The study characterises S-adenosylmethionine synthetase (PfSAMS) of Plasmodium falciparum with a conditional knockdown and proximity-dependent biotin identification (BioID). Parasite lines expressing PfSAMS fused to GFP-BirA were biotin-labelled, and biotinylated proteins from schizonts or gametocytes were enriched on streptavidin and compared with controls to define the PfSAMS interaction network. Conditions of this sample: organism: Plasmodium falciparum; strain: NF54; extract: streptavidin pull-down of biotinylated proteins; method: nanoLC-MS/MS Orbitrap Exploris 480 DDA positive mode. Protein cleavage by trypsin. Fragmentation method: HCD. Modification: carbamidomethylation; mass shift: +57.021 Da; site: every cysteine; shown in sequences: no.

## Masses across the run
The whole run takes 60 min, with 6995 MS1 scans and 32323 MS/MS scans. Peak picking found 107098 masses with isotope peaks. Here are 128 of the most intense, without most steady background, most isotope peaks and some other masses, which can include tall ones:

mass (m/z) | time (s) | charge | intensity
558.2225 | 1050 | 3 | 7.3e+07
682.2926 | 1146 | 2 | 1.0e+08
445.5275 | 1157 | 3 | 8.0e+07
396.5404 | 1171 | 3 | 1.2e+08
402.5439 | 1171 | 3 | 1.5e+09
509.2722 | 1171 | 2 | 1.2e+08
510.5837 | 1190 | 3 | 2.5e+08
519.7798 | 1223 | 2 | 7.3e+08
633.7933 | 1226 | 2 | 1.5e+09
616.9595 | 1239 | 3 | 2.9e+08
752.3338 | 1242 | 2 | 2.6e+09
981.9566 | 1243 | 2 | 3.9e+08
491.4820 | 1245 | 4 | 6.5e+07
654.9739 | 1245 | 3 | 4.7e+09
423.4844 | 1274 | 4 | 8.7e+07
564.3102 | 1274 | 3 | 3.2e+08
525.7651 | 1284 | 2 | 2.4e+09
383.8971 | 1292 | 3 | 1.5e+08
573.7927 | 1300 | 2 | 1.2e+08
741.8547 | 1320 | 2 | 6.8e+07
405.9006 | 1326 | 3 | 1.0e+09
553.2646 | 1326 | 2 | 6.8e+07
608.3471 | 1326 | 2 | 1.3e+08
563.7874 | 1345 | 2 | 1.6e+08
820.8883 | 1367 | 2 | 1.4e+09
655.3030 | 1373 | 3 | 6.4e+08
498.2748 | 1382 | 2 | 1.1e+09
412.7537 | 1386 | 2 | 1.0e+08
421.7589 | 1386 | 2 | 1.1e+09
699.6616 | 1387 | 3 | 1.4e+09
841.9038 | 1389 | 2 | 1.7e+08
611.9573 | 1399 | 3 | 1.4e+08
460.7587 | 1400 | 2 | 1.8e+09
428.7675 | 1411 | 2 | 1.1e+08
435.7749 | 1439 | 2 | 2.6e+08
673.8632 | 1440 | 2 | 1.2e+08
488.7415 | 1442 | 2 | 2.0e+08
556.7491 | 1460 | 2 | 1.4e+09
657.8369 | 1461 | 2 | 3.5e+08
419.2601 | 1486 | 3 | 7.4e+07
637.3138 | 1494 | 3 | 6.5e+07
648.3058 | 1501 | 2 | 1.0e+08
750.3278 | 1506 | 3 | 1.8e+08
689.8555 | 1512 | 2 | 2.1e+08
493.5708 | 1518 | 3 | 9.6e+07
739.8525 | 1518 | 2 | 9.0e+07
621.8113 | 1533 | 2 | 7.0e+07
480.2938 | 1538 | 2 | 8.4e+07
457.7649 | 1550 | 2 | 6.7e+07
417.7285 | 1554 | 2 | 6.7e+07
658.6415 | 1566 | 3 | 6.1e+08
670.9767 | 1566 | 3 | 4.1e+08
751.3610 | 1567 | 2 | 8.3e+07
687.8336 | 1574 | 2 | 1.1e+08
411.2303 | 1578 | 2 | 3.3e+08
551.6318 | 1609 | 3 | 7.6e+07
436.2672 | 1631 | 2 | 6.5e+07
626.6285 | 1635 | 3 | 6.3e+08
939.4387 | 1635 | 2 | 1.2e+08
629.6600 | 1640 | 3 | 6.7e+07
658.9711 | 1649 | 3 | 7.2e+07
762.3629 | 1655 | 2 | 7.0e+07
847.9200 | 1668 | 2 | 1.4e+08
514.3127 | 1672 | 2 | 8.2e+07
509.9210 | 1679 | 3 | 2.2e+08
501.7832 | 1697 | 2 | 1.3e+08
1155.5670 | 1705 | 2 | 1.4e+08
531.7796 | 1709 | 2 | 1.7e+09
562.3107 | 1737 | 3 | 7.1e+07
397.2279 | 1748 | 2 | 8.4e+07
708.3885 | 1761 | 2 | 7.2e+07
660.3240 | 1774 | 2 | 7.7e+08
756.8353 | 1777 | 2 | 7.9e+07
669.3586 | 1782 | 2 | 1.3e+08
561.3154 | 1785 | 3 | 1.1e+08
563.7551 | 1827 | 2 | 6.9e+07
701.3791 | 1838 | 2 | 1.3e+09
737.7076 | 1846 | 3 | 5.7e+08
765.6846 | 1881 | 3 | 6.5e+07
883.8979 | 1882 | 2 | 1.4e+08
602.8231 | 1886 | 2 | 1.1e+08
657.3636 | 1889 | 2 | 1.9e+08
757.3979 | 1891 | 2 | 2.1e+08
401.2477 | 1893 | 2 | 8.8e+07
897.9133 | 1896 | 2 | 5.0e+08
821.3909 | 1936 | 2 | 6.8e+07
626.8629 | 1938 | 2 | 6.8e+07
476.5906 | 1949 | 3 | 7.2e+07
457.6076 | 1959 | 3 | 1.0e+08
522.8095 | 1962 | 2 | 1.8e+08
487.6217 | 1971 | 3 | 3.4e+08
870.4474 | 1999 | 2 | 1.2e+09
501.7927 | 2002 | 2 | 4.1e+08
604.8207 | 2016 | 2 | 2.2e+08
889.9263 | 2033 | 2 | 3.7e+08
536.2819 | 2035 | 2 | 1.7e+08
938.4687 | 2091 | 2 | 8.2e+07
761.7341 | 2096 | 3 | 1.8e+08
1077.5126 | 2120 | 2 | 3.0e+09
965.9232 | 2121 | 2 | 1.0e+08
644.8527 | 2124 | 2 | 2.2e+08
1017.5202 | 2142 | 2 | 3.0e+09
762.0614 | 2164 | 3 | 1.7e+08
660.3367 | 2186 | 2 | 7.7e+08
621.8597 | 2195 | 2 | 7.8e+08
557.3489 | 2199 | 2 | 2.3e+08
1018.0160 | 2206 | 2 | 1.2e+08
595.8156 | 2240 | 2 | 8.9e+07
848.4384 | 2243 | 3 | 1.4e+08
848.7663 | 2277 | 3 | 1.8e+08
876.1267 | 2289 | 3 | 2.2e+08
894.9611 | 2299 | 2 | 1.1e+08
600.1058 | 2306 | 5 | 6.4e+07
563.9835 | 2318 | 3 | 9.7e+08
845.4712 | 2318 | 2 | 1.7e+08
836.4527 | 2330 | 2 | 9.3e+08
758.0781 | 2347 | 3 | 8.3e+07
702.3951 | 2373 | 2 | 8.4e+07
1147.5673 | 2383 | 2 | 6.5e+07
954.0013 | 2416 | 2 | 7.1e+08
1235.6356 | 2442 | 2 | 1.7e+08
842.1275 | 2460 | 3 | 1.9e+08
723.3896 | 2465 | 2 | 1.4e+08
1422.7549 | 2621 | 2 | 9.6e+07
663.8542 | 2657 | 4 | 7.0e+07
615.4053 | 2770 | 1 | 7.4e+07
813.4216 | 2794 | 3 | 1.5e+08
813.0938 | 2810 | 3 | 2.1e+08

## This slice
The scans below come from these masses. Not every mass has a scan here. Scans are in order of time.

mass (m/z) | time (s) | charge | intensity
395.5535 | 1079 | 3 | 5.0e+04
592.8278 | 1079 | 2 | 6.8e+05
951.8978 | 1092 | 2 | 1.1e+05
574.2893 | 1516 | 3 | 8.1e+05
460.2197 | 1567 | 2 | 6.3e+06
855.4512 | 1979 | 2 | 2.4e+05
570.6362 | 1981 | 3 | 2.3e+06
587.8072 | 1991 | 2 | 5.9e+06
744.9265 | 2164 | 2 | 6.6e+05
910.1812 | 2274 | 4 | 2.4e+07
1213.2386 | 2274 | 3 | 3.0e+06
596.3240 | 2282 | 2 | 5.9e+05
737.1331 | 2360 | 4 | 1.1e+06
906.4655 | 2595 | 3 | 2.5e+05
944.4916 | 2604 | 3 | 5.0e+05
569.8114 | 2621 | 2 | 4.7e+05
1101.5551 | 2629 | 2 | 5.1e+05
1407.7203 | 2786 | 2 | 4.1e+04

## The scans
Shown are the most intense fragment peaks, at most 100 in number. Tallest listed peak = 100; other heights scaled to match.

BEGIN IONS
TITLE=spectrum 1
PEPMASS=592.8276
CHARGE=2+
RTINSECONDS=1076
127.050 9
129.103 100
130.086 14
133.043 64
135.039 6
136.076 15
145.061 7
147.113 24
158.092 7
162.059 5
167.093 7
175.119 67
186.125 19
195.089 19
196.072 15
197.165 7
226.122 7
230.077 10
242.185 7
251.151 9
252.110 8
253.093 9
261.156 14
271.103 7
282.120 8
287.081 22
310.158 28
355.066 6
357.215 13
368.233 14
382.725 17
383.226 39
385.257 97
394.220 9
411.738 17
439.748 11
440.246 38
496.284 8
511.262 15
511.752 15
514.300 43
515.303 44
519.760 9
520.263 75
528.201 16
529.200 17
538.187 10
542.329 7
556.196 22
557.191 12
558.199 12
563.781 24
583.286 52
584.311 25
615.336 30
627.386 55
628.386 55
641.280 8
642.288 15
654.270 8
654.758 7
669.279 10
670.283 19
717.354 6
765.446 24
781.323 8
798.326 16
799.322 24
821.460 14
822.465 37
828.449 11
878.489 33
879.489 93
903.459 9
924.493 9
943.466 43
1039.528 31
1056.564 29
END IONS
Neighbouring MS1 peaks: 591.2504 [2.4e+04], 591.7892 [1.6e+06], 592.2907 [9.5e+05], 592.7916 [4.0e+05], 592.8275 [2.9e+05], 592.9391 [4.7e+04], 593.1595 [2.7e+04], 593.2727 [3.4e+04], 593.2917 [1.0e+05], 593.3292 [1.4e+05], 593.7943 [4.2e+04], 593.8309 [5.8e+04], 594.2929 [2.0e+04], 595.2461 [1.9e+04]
Candidate peptides:
- KLDNVK[Biotin]NK (probable)
Ions assigned:
129.103 y1-H2O+
520.263 y7-NH3++
943.466 y6+
1039.528 y7-NH3+
615.336 y3+
1056.564 y7+
584.311 precursor-NH3++
147.113 y1+
511.262 b7-NH3++
130.086 y1-NH3+
261.156 y2+
357.215 b3+
828.449 y5+
924.493 b6+
242.185 b2+

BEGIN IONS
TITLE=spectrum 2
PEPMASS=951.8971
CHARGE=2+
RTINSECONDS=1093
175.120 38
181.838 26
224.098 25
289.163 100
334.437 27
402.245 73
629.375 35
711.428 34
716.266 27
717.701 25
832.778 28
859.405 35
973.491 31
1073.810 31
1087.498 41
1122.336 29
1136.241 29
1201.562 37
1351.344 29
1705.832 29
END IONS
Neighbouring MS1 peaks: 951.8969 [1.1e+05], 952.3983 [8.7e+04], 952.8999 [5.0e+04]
Candidate peptides:
- DDNENNNNNDDNIINR (probable)
Ions assigned:
289.163 y2+
402.245 y3+
1087.498 y9+
175.120 y1+
1201.562 y10+
629.375 y5+

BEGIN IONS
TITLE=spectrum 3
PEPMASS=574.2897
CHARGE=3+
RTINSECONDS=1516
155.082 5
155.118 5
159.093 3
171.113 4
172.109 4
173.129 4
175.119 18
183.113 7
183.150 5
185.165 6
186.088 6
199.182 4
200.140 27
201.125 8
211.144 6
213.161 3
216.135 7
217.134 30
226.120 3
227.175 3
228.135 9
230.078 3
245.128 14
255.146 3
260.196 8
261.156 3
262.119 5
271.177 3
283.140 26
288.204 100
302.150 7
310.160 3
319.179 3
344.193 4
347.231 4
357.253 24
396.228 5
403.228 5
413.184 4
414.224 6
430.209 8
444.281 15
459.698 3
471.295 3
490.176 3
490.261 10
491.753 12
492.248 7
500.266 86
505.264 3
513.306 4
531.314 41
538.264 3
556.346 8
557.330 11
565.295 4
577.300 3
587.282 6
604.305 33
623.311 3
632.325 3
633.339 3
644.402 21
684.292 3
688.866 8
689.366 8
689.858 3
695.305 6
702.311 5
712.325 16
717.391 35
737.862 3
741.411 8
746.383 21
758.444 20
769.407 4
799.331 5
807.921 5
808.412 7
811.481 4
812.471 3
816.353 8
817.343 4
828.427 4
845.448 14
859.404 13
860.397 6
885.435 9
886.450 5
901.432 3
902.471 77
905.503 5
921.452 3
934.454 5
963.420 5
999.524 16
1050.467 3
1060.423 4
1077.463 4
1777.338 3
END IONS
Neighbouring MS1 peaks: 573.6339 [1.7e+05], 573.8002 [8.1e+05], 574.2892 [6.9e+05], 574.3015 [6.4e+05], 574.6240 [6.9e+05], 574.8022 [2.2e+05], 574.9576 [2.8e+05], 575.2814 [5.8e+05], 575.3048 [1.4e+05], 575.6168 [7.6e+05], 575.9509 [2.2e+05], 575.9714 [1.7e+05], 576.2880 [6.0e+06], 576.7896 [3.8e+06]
Candidate peptides:
- SKQENDNFNISSPLK (secure)
Ions assigned:
531.314 y5+
357.253 y3+
644.402 y6+
758.444 y7+
444.281 y4+
260.196 y2+
741.411 y7-NH3+
816.353 b7+
808.412 y14-H2O++
216.135 b2+
587.282 b5+
702.311 b6+
963.420 b8+
905.503 y8+
799.331 b7-NH3+
513.306 y5-H2O+
1077.463 b9+
344.193 b3+
1060.423 b9-NH3+
684.292 b6-H2O+
Likely co-fragmented peptide: FPGQLNSDLR, charge 2, m/z 573.80; its peaks: y1+ 175.119, b2+ 245.128, y2+ 288.204, b3+ 302.150, b4+ 430.209, y4+ 490.261, y5+ 604.305, y6+ 717.391, y7+ 845.448, y8+ 902.471, y9+ 999.524

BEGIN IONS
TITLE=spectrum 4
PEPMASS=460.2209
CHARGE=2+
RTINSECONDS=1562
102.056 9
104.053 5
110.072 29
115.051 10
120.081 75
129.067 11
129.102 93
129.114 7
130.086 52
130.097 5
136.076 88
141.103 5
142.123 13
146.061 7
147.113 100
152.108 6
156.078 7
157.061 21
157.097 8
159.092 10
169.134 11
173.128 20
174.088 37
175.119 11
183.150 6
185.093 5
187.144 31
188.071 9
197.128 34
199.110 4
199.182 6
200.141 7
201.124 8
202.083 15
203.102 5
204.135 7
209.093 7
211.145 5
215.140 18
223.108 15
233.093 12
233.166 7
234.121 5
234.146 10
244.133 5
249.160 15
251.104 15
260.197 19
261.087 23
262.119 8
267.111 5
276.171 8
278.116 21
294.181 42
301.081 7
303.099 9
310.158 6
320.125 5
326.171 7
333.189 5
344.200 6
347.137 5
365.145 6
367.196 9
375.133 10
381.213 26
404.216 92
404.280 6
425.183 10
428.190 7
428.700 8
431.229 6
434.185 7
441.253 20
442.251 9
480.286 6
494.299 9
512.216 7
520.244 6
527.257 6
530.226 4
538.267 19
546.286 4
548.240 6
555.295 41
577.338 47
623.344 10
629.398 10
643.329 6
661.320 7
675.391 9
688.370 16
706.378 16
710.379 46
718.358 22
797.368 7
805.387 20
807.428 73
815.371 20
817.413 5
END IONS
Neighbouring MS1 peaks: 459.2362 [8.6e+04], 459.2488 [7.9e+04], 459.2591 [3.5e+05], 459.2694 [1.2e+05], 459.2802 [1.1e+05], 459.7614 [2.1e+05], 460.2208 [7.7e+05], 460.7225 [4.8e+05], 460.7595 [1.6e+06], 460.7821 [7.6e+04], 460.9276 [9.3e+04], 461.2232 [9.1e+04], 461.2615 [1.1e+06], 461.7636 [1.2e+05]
Candidate peptides:
- NSYNFFK (secure)
Ions assigned:
147.113 y1+
129.102 y1-H2O+
136.076 imm Y
120.081 imm F
130.086 y1-NH3+
294.181 y2+
555.295 y4+
174.088 a2+
718.358 y5+
441.253 y3+
805.387 y6+
538.267 y4-NH3+
202.083 b2+
425.183 int YNF
276.171 y2-H2O+
512.216 int SYNF
365.145 b3+
347.137 b3-H2O+

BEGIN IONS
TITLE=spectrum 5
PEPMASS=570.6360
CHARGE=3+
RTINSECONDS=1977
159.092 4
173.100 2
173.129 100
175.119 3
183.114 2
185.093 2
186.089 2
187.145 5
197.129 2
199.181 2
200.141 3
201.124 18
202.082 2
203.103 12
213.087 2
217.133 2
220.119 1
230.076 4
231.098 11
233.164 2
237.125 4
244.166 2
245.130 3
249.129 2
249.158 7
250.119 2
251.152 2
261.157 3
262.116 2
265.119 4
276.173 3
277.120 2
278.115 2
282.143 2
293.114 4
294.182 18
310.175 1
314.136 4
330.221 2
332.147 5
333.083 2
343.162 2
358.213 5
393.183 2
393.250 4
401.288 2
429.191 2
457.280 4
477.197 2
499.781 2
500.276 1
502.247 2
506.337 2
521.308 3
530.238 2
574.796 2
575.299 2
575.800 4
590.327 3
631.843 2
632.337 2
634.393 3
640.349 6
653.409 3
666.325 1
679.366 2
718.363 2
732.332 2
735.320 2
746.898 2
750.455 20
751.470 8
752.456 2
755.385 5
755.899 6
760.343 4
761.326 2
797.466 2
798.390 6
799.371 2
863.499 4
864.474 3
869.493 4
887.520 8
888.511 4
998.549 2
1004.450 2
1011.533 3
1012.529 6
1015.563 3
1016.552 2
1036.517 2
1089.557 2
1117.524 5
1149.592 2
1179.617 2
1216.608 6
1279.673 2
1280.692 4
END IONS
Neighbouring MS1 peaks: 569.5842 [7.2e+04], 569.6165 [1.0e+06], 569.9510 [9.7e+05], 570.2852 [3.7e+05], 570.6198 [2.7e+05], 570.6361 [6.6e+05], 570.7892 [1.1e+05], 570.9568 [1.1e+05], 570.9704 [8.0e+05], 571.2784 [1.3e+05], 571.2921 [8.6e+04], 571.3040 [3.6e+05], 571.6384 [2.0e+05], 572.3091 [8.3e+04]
Candidate peptides:
- SITETYQHPFLVFK (secure)
Ions assigned:
173.129 a2+
750.455 y6+
294.182 y2+
201.124 b2+
203.103 int TE-CO
231.098 int TE
887.520 y7+
640.349 y10++
755.385 y12++
332.147 int TET
358.213 int PFL
393.250 y3+
457.280 int PFLV
314.136 int TET-H2O
265.119 int TY
237.125 int TY-CO
1015.563 y8+
245.130 int PF
653.409 y5+
276.173 y2-H2O+
1279.673 y10+
998.549 y8-NH3+
506.337 y4+
183.114 b2-H2O+
213.087 int TE-H2O
197.129 y3++
217.133 int PF-CO
530.238 int TYQH
429.191 int YQH
631.843 y10-NH3++
499.781 y8-NH3++

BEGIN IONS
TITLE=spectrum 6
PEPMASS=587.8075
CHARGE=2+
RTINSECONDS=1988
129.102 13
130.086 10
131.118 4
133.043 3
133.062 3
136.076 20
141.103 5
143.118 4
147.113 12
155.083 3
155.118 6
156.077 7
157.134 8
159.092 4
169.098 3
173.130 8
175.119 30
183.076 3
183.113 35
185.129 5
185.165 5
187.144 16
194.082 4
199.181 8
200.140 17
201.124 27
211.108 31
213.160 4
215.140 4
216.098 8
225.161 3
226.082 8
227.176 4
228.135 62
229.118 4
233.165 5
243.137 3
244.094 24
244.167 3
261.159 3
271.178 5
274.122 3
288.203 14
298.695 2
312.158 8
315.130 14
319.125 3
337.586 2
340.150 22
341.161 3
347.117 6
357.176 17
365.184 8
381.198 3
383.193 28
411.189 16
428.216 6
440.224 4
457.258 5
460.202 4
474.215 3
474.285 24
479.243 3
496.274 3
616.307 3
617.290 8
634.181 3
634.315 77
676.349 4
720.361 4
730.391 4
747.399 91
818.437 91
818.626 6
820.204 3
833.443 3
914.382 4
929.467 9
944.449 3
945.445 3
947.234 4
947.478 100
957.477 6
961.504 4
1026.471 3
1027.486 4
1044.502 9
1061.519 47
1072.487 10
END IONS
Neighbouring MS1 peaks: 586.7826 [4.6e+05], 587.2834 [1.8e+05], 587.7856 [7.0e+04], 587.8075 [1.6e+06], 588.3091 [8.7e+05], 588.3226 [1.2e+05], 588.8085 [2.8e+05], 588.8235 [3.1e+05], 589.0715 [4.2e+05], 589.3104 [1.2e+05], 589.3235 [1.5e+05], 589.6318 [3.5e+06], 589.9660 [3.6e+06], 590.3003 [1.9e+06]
Candidate peptides:
- LNEALCWLR (secure)
Ions assigned:
947.478 y7+
818.437 y6+
747.399 y5+
634.315 y4+
228.135 b2+
1061.519 y8+
211.108 b2-NH3+
175.119 y1+
244.094 int NE
474.285 y3+
340.150 b3-NH3+
200.140 a2+
357.176 b3+
411.189 b4-NH3+
315.130 int NEA
288.203 y2+
1044.502 y8-NH3+
929.467 y7-H2O+
617.290 y4-NH3+
216.098 int NE-CO
157.134 int AL-CO
226.082 int NE-H2O
347.117 int CW
428.216 b4+
185.129 int AL
457.258 y3-NH3+
271.178 y2-NH3+
460.202 int LCW
159.092 imm W
274.122 int LC
616.307 y4-H2O+
133.043 imm C(cam)
319.125 int CW-CO

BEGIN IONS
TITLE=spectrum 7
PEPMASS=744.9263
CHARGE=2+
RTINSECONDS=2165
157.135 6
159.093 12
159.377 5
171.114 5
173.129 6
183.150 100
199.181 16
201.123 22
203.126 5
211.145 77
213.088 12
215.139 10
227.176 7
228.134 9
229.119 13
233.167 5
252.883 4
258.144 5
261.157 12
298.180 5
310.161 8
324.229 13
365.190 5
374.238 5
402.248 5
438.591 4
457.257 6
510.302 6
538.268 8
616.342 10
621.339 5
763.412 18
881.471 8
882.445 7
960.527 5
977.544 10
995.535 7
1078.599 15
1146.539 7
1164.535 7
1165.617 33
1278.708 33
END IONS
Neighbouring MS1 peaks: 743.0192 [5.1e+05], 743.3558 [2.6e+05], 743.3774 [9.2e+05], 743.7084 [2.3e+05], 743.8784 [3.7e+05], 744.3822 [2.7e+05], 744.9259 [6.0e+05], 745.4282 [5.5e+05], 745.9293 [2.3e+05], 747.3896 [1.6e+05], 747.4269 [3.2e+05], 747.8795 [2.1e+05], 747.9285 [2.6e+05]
Candidate peptides:
- PIISTTLFNQLNK (secure)
Ions assigned:
183.150 a2+
211.145 b2+
1165.617 y10+
1278.708 y11+
201.123 int IS
763.412 y6+
199.181 int II-CO
1078.599 y9+
324.229 b3+
261.157 y2+
616.342 y5+
977.544 y8+
215.139 int TL
228.134 int LN
227.176 int II
173.129 int IS-CO
374.238 y3+

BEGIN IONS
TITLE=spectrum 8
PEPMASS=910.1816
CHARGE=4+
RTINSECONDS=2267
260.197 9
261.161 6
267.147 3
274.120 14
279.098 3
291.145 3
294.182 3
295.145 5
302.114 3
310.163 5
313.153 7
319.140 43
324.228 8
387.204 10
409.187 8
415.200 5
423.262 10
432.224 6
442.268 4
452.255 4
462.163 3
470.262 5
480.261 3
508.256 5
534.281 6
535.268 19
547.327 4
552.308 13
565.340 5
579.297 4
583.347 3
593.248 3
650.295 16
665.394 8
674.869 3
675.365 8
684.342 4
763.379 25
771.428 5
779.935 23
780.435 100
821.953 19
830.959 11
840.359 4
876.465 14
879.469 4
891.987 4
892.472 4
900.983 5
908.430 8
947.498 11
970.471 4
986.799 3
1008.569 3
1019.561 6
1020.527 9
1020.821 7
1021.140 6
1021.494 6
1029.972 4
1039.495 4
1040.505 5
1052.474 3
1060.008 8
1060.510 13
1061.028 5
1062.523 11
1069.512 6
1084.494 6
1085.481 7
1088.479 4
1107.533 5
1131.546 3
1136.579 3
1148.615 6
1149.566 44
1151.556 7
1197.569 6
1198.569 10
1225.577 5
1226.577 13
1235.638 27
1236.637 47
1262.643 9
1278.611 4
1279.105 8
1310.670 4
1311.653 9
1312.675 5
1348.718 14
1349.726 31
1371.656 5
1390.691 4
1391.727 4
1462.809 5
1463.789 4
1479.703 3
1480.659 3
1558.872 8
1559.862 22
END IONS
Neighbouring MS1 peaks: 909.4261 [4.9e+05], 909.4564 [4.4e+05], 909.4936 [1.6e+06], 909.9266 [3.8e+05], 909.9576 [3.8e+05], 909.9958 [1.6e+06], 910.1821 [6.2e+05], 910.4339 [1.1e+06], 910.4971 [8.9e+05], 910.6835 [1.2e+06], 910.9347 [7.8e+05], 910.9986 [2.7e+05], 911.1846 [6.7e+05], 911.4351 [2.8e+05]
Candidate peptides:
- GNFLFTSESVNEGHPDKICDQISDAILDSCLR (secure)
Ions assigned:
1149.566 y10+
319.140 b3+
763.379 y6+
535.268 y4+
650.295 y5+
876.465 y7+
1060.510 y18++ isotope
947.498 y8+
1062.523 y9+
1262.643 y11+
1060.008 y18++
1279.105 y22++ isotope
1069.512 y28+++
432.224 b4+
415.200 b4-NH3+
1371.656 y24++
1390.691 y12+
1278.611 y22++
579.297 b5+
1479.703 y26++
1131.546 y10-H2O+
291.145 a3+
986.799 y26+++
302.114 b3-NH3+

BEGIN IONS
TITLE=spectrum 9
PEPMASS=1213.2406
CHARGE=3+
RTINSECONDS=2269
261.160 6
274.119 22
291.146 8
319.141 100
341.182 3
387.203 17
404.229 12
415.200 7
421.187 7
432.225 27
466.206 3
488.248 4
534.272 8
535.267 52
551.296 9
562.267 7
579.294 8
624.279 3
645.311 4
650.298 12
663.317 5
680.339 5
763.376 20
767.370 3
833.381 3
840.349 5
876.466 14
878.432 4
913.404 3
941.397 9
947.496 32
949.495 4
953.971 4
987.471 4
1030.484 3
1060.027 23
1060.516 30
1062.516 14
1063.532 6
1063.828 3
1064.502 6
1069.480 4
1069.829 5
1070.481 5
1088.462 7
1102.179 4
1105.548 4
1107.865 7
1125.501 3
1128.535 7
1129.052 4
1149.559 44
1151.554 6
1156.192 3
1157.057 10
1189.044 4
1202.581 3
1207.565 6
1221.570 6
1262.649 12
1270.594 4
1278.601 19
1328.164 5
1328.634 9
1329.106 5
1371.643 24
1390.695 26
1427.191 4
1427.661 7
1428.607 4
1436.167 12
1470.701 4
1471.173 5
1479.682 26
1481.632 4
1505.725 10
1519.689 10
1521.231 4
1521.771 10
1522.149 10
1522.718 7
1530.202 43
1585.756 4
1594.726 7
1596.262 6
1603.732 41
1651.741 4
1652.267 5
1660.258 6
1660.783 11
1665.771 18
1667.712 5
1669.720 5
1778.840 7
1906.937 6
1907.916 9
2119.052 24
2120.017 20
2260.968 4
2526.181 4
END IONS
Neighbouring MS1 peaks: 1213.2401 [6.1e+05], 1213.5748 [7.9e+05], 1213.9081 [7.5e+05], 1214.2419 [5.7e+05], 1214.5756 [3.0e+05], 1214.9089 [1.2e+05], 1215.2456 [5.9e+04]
The same neutral mass as scan 8, in a different charge state and at about the same time. Recurring here: that scan's y9+, y10+, y11+, y12+, y18++, y22++, y24++ and y26++.
Candidate peptides:
- GNFLFTSESVNEGHPDKICDQISDAILDSCLR (secure)
Ions assigned:
319.141 b3+
535.267 y4+
1149.559 y10+
1530.202 y27++
1603.732 y28++
947.496 y8+
432.225 b4+
1479.682 y26++
1390.695 y12+
1371.643 y24++
1060.027 y18++
274.119 int IC
763.376 y6+
1278.601 y22++
1665.771 y14+
876.466 y7+
1062.516 y9+
1262.649 y11+
650.298 y5+
1436.167 y25++
404.229 a4+
1505.725 y13+
1519.689 b14+
1157.057 y20++
551.296 a5+
579.294 b5+
291.146 a3+
1128.535 y19++
415.200 b4-NH3+
1427.661 y25-NH3++
1778.840 y15+
562.267 b5-NH3+
1594.726 y28-H2O++
1906.937 y16+
261.160 int FL
1660.258 y29++
1207.565 precursor-NH3+++
1221.570 y21++
1064.502 b10-H2O+
680.339 b6+
663.317 b6-NH3+
1471.173 y26-NH3++
953.971 y16++
1470.701 y26-H2O++
341.182 int PDK
767.370 b7+
833.381 y14++

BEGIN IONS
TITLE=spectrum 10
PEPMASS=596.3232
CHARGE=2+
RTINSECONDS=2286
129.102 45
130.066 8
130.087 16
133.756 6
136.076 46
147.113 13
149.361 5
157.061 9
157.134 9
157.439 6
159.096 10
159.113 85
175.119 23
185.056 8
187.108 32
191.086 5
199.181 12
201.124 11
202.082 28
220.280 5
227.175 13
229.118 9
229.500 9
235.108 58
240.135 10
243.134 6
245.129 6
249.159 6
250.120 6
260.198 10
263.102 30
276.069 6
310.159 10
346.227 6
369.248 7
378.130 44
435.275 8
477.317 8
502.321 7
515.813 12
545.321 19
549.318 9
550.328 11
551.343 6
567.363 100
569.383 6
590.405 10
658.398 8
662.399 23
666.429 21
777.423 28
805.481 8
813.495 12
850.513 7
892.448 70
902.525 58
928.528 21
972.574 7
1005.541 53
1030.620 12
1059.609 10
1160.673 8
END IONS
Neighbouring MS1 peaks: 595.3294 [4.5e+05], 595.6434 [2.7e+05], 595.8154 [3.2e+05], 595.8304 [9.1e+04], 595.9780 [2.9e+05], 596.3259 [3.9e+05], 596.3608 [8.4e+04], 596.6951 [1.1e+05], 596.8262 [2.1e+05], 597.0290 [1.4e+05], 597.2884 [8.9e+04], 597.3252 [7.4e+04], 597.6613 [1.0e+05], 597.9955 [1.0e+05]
Candidate peptides:
- SVIDDLNFLR (secure)
Ions assigned:
159.113 a2+
892.448 y7+
1005.541 y8+
187.108 b2+
777.423 y6+
175.119 y1+
662.399 y5+
549.318 y4+
435.275 y3+
Likely co-fragmented peptide: DFDFVPPVVR, charge 2, m/z 595.81; its peaks: b2+ 263.102, b3+ 378.130, y5+ 567.363, y6+ 666.429, y7+ 813.495, y8+ 928.528

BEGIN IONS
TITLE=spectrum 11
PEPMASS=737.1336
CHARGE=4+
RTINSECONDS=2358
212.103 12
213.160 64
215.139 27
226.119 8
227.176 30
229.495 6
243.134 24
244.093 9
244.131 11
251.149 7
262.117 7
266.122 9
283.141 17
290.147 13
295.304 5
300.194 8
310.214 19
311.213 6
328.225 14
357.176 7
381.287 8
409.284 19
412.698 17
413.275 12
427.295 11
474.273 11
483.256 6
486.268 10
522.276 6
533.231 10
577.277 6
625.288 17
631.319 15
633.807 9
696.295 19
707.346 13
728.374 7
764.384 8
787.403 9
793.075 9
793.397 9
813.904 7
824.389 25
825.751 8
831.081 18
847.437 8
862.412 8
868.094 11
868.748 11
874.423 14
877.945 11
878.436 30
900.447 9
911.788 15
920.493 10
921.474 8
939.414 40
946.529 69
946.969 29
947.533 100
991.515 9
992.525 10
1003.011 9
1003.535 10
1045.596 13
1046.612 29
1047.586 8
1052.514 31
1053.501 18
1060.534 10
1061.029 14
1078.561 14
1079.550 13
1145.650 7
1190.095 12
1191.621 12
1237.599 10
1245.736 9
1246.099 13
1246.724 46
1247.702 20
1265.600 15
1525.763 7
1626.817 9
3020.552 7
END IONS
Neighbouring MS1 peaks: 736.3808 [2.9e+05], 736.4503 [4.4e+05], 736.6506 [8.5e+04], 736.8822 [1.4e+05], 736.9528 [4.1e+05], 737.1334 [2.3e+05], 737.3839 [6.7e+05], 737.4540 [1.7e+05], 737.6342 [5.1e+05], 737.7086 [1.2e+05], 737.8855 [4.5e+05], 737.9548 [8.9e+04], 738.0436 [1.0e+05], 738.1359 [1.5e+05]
Candidate peptides:
- VLLENSGLDIHQTLFNVIDKYNEDR (secure)
Ions assigned:
213.160 b2+
939.414 y7+
1052.514 y8+
824.389 y6+
696.295 y5+
831.081 y21+++
412.698 y6++
1265.600 y10+
631.319 y15+++
911.788 y23+++
1061.029 y17++ isotope
707.346 y17+++
290.147 y2+
1246.099 y21++
1191.621 b11+
877.945 y14++
474.273 int LFNV
533.231 y4+
1237.599 y21-NH3++
1060.534 y17++
1003.011 y16++
1626.817 y13+
793.075 y20+++
1525.763 y12+
813.904 y13++
357.176 int LEN

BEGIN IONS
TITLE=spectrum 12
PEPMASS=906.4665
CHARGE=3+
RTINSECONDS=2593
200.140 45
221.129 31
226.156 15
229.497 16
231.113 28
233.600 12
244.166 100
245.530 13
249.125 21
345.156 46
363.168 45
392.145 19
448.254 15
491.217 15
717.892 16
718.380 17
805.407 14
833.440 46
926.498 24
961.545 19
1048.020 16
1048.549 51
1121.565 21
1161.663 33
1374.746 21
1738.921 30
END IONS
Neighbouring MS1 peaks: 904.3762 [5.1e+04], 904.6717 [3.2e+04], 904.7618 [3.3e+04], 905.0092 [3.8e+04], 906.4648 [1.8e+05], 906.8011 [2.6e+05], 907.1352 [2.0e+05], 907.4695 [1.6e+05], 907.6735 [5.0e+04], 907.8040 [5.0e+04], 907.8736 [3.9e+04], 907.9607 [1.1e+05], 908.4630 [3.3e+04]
Candidate peptides:
- FTNIFDEITFDNVLSKPTYEVPK (probable)
Ions assigned:
244.166 y2+
1048.549 y9+
833.440 y7+
345.156 b3-H2O+
363.168 b3+
1161.663 y10+
221.129 a2+
231.113 b2-H2O+
249.125 b2+
1121.565 y19++
1374.746 y12+
961.545 y8+
392.145 int FDE
718.380 y6-H2O+
1048.020 y18++
226.156 y2-H2O+
491.217 int PTYE

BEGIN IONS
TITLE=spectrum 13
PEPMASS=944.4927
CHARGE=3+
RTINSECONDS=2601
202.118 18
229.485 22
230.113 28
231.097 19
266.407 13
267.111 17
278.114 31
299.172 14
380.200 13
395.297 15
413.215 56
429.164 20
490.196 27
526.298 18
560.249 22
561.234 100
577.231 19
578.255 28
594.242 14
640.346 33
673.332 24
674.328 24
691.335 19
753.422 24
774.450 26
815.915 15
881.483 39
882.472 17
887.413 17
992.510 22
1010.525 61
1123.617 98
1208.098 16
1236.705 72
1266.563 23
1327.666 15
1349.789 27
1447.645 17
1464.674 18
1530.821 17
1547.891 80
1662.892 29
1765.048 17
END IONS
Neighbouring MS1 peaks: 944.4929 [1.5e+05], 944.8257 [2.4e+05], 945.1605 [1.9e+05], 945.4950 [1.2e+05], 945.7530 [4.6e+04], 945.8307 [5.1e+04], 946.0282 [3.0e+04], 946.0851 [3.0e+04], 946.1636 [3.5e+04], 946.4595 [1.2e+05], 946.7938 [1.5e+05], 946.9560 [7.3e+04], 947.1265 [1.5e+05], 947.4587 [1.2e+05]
Candidate peptides:
- QTYNAIFTETDPTLLLEQLNIHEK (secure)
Ions assigned:
561.234 b5-NH3+
1123.617 y9+
1547.891 y13+
1236.705 y10+
1010.525 y8+
413.215 y3+
881.483 y7+
640.346 y5+
278.114 int YN
1662.892 y14+
578.255 b5+
230.113 b2+
490.196 b4-NH3+
1349.789 y11+
774.450 y13++
753.422 y6+
674.328 b6-NH3+
673.332 b6-H2O+
1266.563 b11-H2O+
992.510 y8-H2O+
560.249 b5-H2O+
691.335 b6+
231.097 int TE
1464.674 b13-H2O+
526.298 y4+
202.118 a2+
267.111 int HE
882.472 y15++
299.172 int NAI

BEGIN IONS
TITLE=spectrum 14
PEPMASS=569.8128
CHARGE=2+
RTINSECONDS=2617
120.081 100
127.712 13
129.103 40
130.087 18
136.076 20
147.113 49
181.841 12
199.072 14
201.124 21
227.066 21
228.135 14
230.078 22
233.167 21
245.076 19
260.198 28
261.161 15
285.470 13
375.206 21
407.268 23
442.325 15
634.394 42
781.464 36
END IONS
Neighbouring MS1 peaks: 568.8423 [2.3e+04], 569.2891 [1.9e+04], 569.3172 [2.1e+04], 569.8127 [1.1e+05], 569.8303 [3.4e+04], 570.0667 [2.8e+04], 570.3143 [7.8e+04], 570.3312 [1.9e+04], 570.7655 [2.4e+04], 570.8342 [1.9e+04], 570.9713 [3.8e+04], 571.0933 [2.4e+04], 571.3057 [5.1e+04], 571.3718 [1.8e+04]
Candidate peptides:
- EDLFNLFLK (secure)
Ions assigned:
120.081 imm F
147.113 y1+
634.394 y5+
129.103 y1-H2O+
781.464 y6+
260.198 y2+
407.268 y3+
375.206 int LFN
233.167 int LF-CO
227.066 b2-H2O+
245.076 b2+
130.087 y1-NH3+
261.161 int LF
228.135 int NL

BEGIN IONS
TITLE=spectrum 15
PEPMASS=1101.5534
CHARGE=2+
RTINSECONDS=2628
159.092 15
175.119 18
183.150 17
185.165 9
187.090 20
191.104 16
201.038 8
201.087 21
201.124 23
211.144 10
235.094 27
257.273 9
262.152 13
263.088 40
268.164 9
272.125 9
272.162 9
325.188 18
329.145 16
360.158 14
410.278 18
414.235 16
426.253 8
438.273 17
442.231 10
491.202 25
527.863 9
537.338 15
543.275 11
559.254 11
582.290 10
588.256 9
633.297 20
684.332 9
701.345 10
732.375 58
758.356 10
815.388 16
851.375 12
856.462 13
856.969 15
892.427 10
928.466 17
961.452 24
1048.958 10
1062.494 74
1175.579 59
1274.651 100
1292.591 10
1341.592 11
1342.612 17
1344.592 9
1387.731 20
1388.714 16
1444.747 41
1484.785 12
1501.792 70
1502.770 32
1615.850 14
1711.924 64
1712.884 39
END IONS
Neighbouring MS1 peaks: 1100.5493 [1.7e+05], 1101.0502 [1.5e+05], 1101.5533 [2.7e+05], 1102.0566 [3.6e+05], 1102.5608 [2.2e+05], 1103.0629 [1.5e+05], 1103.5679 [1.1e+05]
Candidate peptides:
- MMLDPLGGIVITNDGNCILR (probable)
Ions assigned:
1274.651 y11+
1062.494 y9+
1501.792 y14+
1711.924 y16+
1175.579 y10+
732.375 y6+
1444.747 y13+
263.088 b2+
235.094 a2+
491.202 b4+
961.452 y8+
1387.731 y12+
325.188 int PLGG
175.119 y1+
183.150 int PL-CO
928.466 b9+
438.273 int PLGGI
815.388 b8+
856.969 y16++ isotope
537.338 int PLGGIV
360.158 int MLD
856.462 y16++
211.144 int PL
701.345 b6+
758.356 b7+
268.164 int PLG
588.256 b5+

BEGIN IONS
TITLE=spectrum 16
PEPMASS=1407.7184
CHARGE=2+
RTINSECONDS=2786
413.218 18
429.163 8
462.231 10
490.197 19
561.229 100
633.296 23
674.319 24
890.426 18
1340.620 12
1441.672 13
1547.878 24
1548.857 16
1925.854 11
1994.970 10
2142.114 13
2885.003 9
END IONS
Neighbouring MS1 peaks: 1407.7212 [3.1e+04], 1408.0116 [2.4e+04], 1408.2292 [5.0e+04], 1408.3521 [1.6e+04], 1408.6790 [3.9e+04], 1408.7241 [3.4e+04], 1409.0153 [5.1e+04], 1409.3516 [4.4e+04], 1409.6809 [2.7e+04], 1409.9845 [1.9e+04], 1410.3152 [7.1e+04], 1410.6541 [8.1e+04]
Against scan 13, this peptide measures about 17.03 Da lighter. Shared peaks include scan 13's y3+ and y13+. Shifted by that mass: scan 13's b5+ to 561.229.
Candidate peptides:
- [Gln->pyro-Glu]-QTYNAIFTETDPTLLLEQLNIHEK (uncertain)
Ions assigned:
561.229 b5+
1547.878 y13+
674.319 b6+
490.197 b4+
413.218 y3+

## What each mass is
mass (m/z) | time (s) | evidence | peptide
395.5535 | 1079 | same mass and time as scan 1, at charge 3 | KLDNVK[Biotin]NK
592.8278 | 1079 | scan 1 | KLDNVK[Biotin]NK
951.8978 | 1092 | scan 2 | DDNENNNNNDDNIINR
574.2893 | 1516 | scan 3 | SKQENDNFNISSPLK
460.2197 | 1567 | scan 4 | NSYNFFK
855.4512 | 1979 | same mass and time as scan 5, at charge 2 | SITETYQHPFLVFK
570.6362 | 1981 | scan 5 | SITETYQHPFLVFK
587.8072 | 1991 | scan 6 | LNEALCWLR
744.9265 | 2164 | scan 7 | PIISTTLFNQLNK
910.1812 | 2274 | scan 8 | GNFLFTSESVNEGHPDKICDQISDAILDSCLR
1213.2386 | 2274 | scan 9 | GNFLFTSESVNEGHPDKICDQISDAILDSCLR
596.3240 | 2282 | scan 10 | SVIDDLNFLR
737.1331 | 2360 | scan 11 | VLLENSGLDIHQTLFNVIDKYNEDR
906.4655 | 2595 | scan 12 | FTNIFDEITFDNVLSKPTYEVPK
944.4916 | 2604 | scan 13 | QTYNAIFTETDPTLLLEQLNIHEK
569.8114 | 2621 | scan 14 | EDLFNLFLK
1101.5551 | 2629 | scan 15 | MMLDPLGGIVITNDGNCILR
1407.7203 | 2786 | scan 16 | [Gln->pyro-Glu]-QTYNAIFTETDPTLLLEQLNIHEK (uncertain)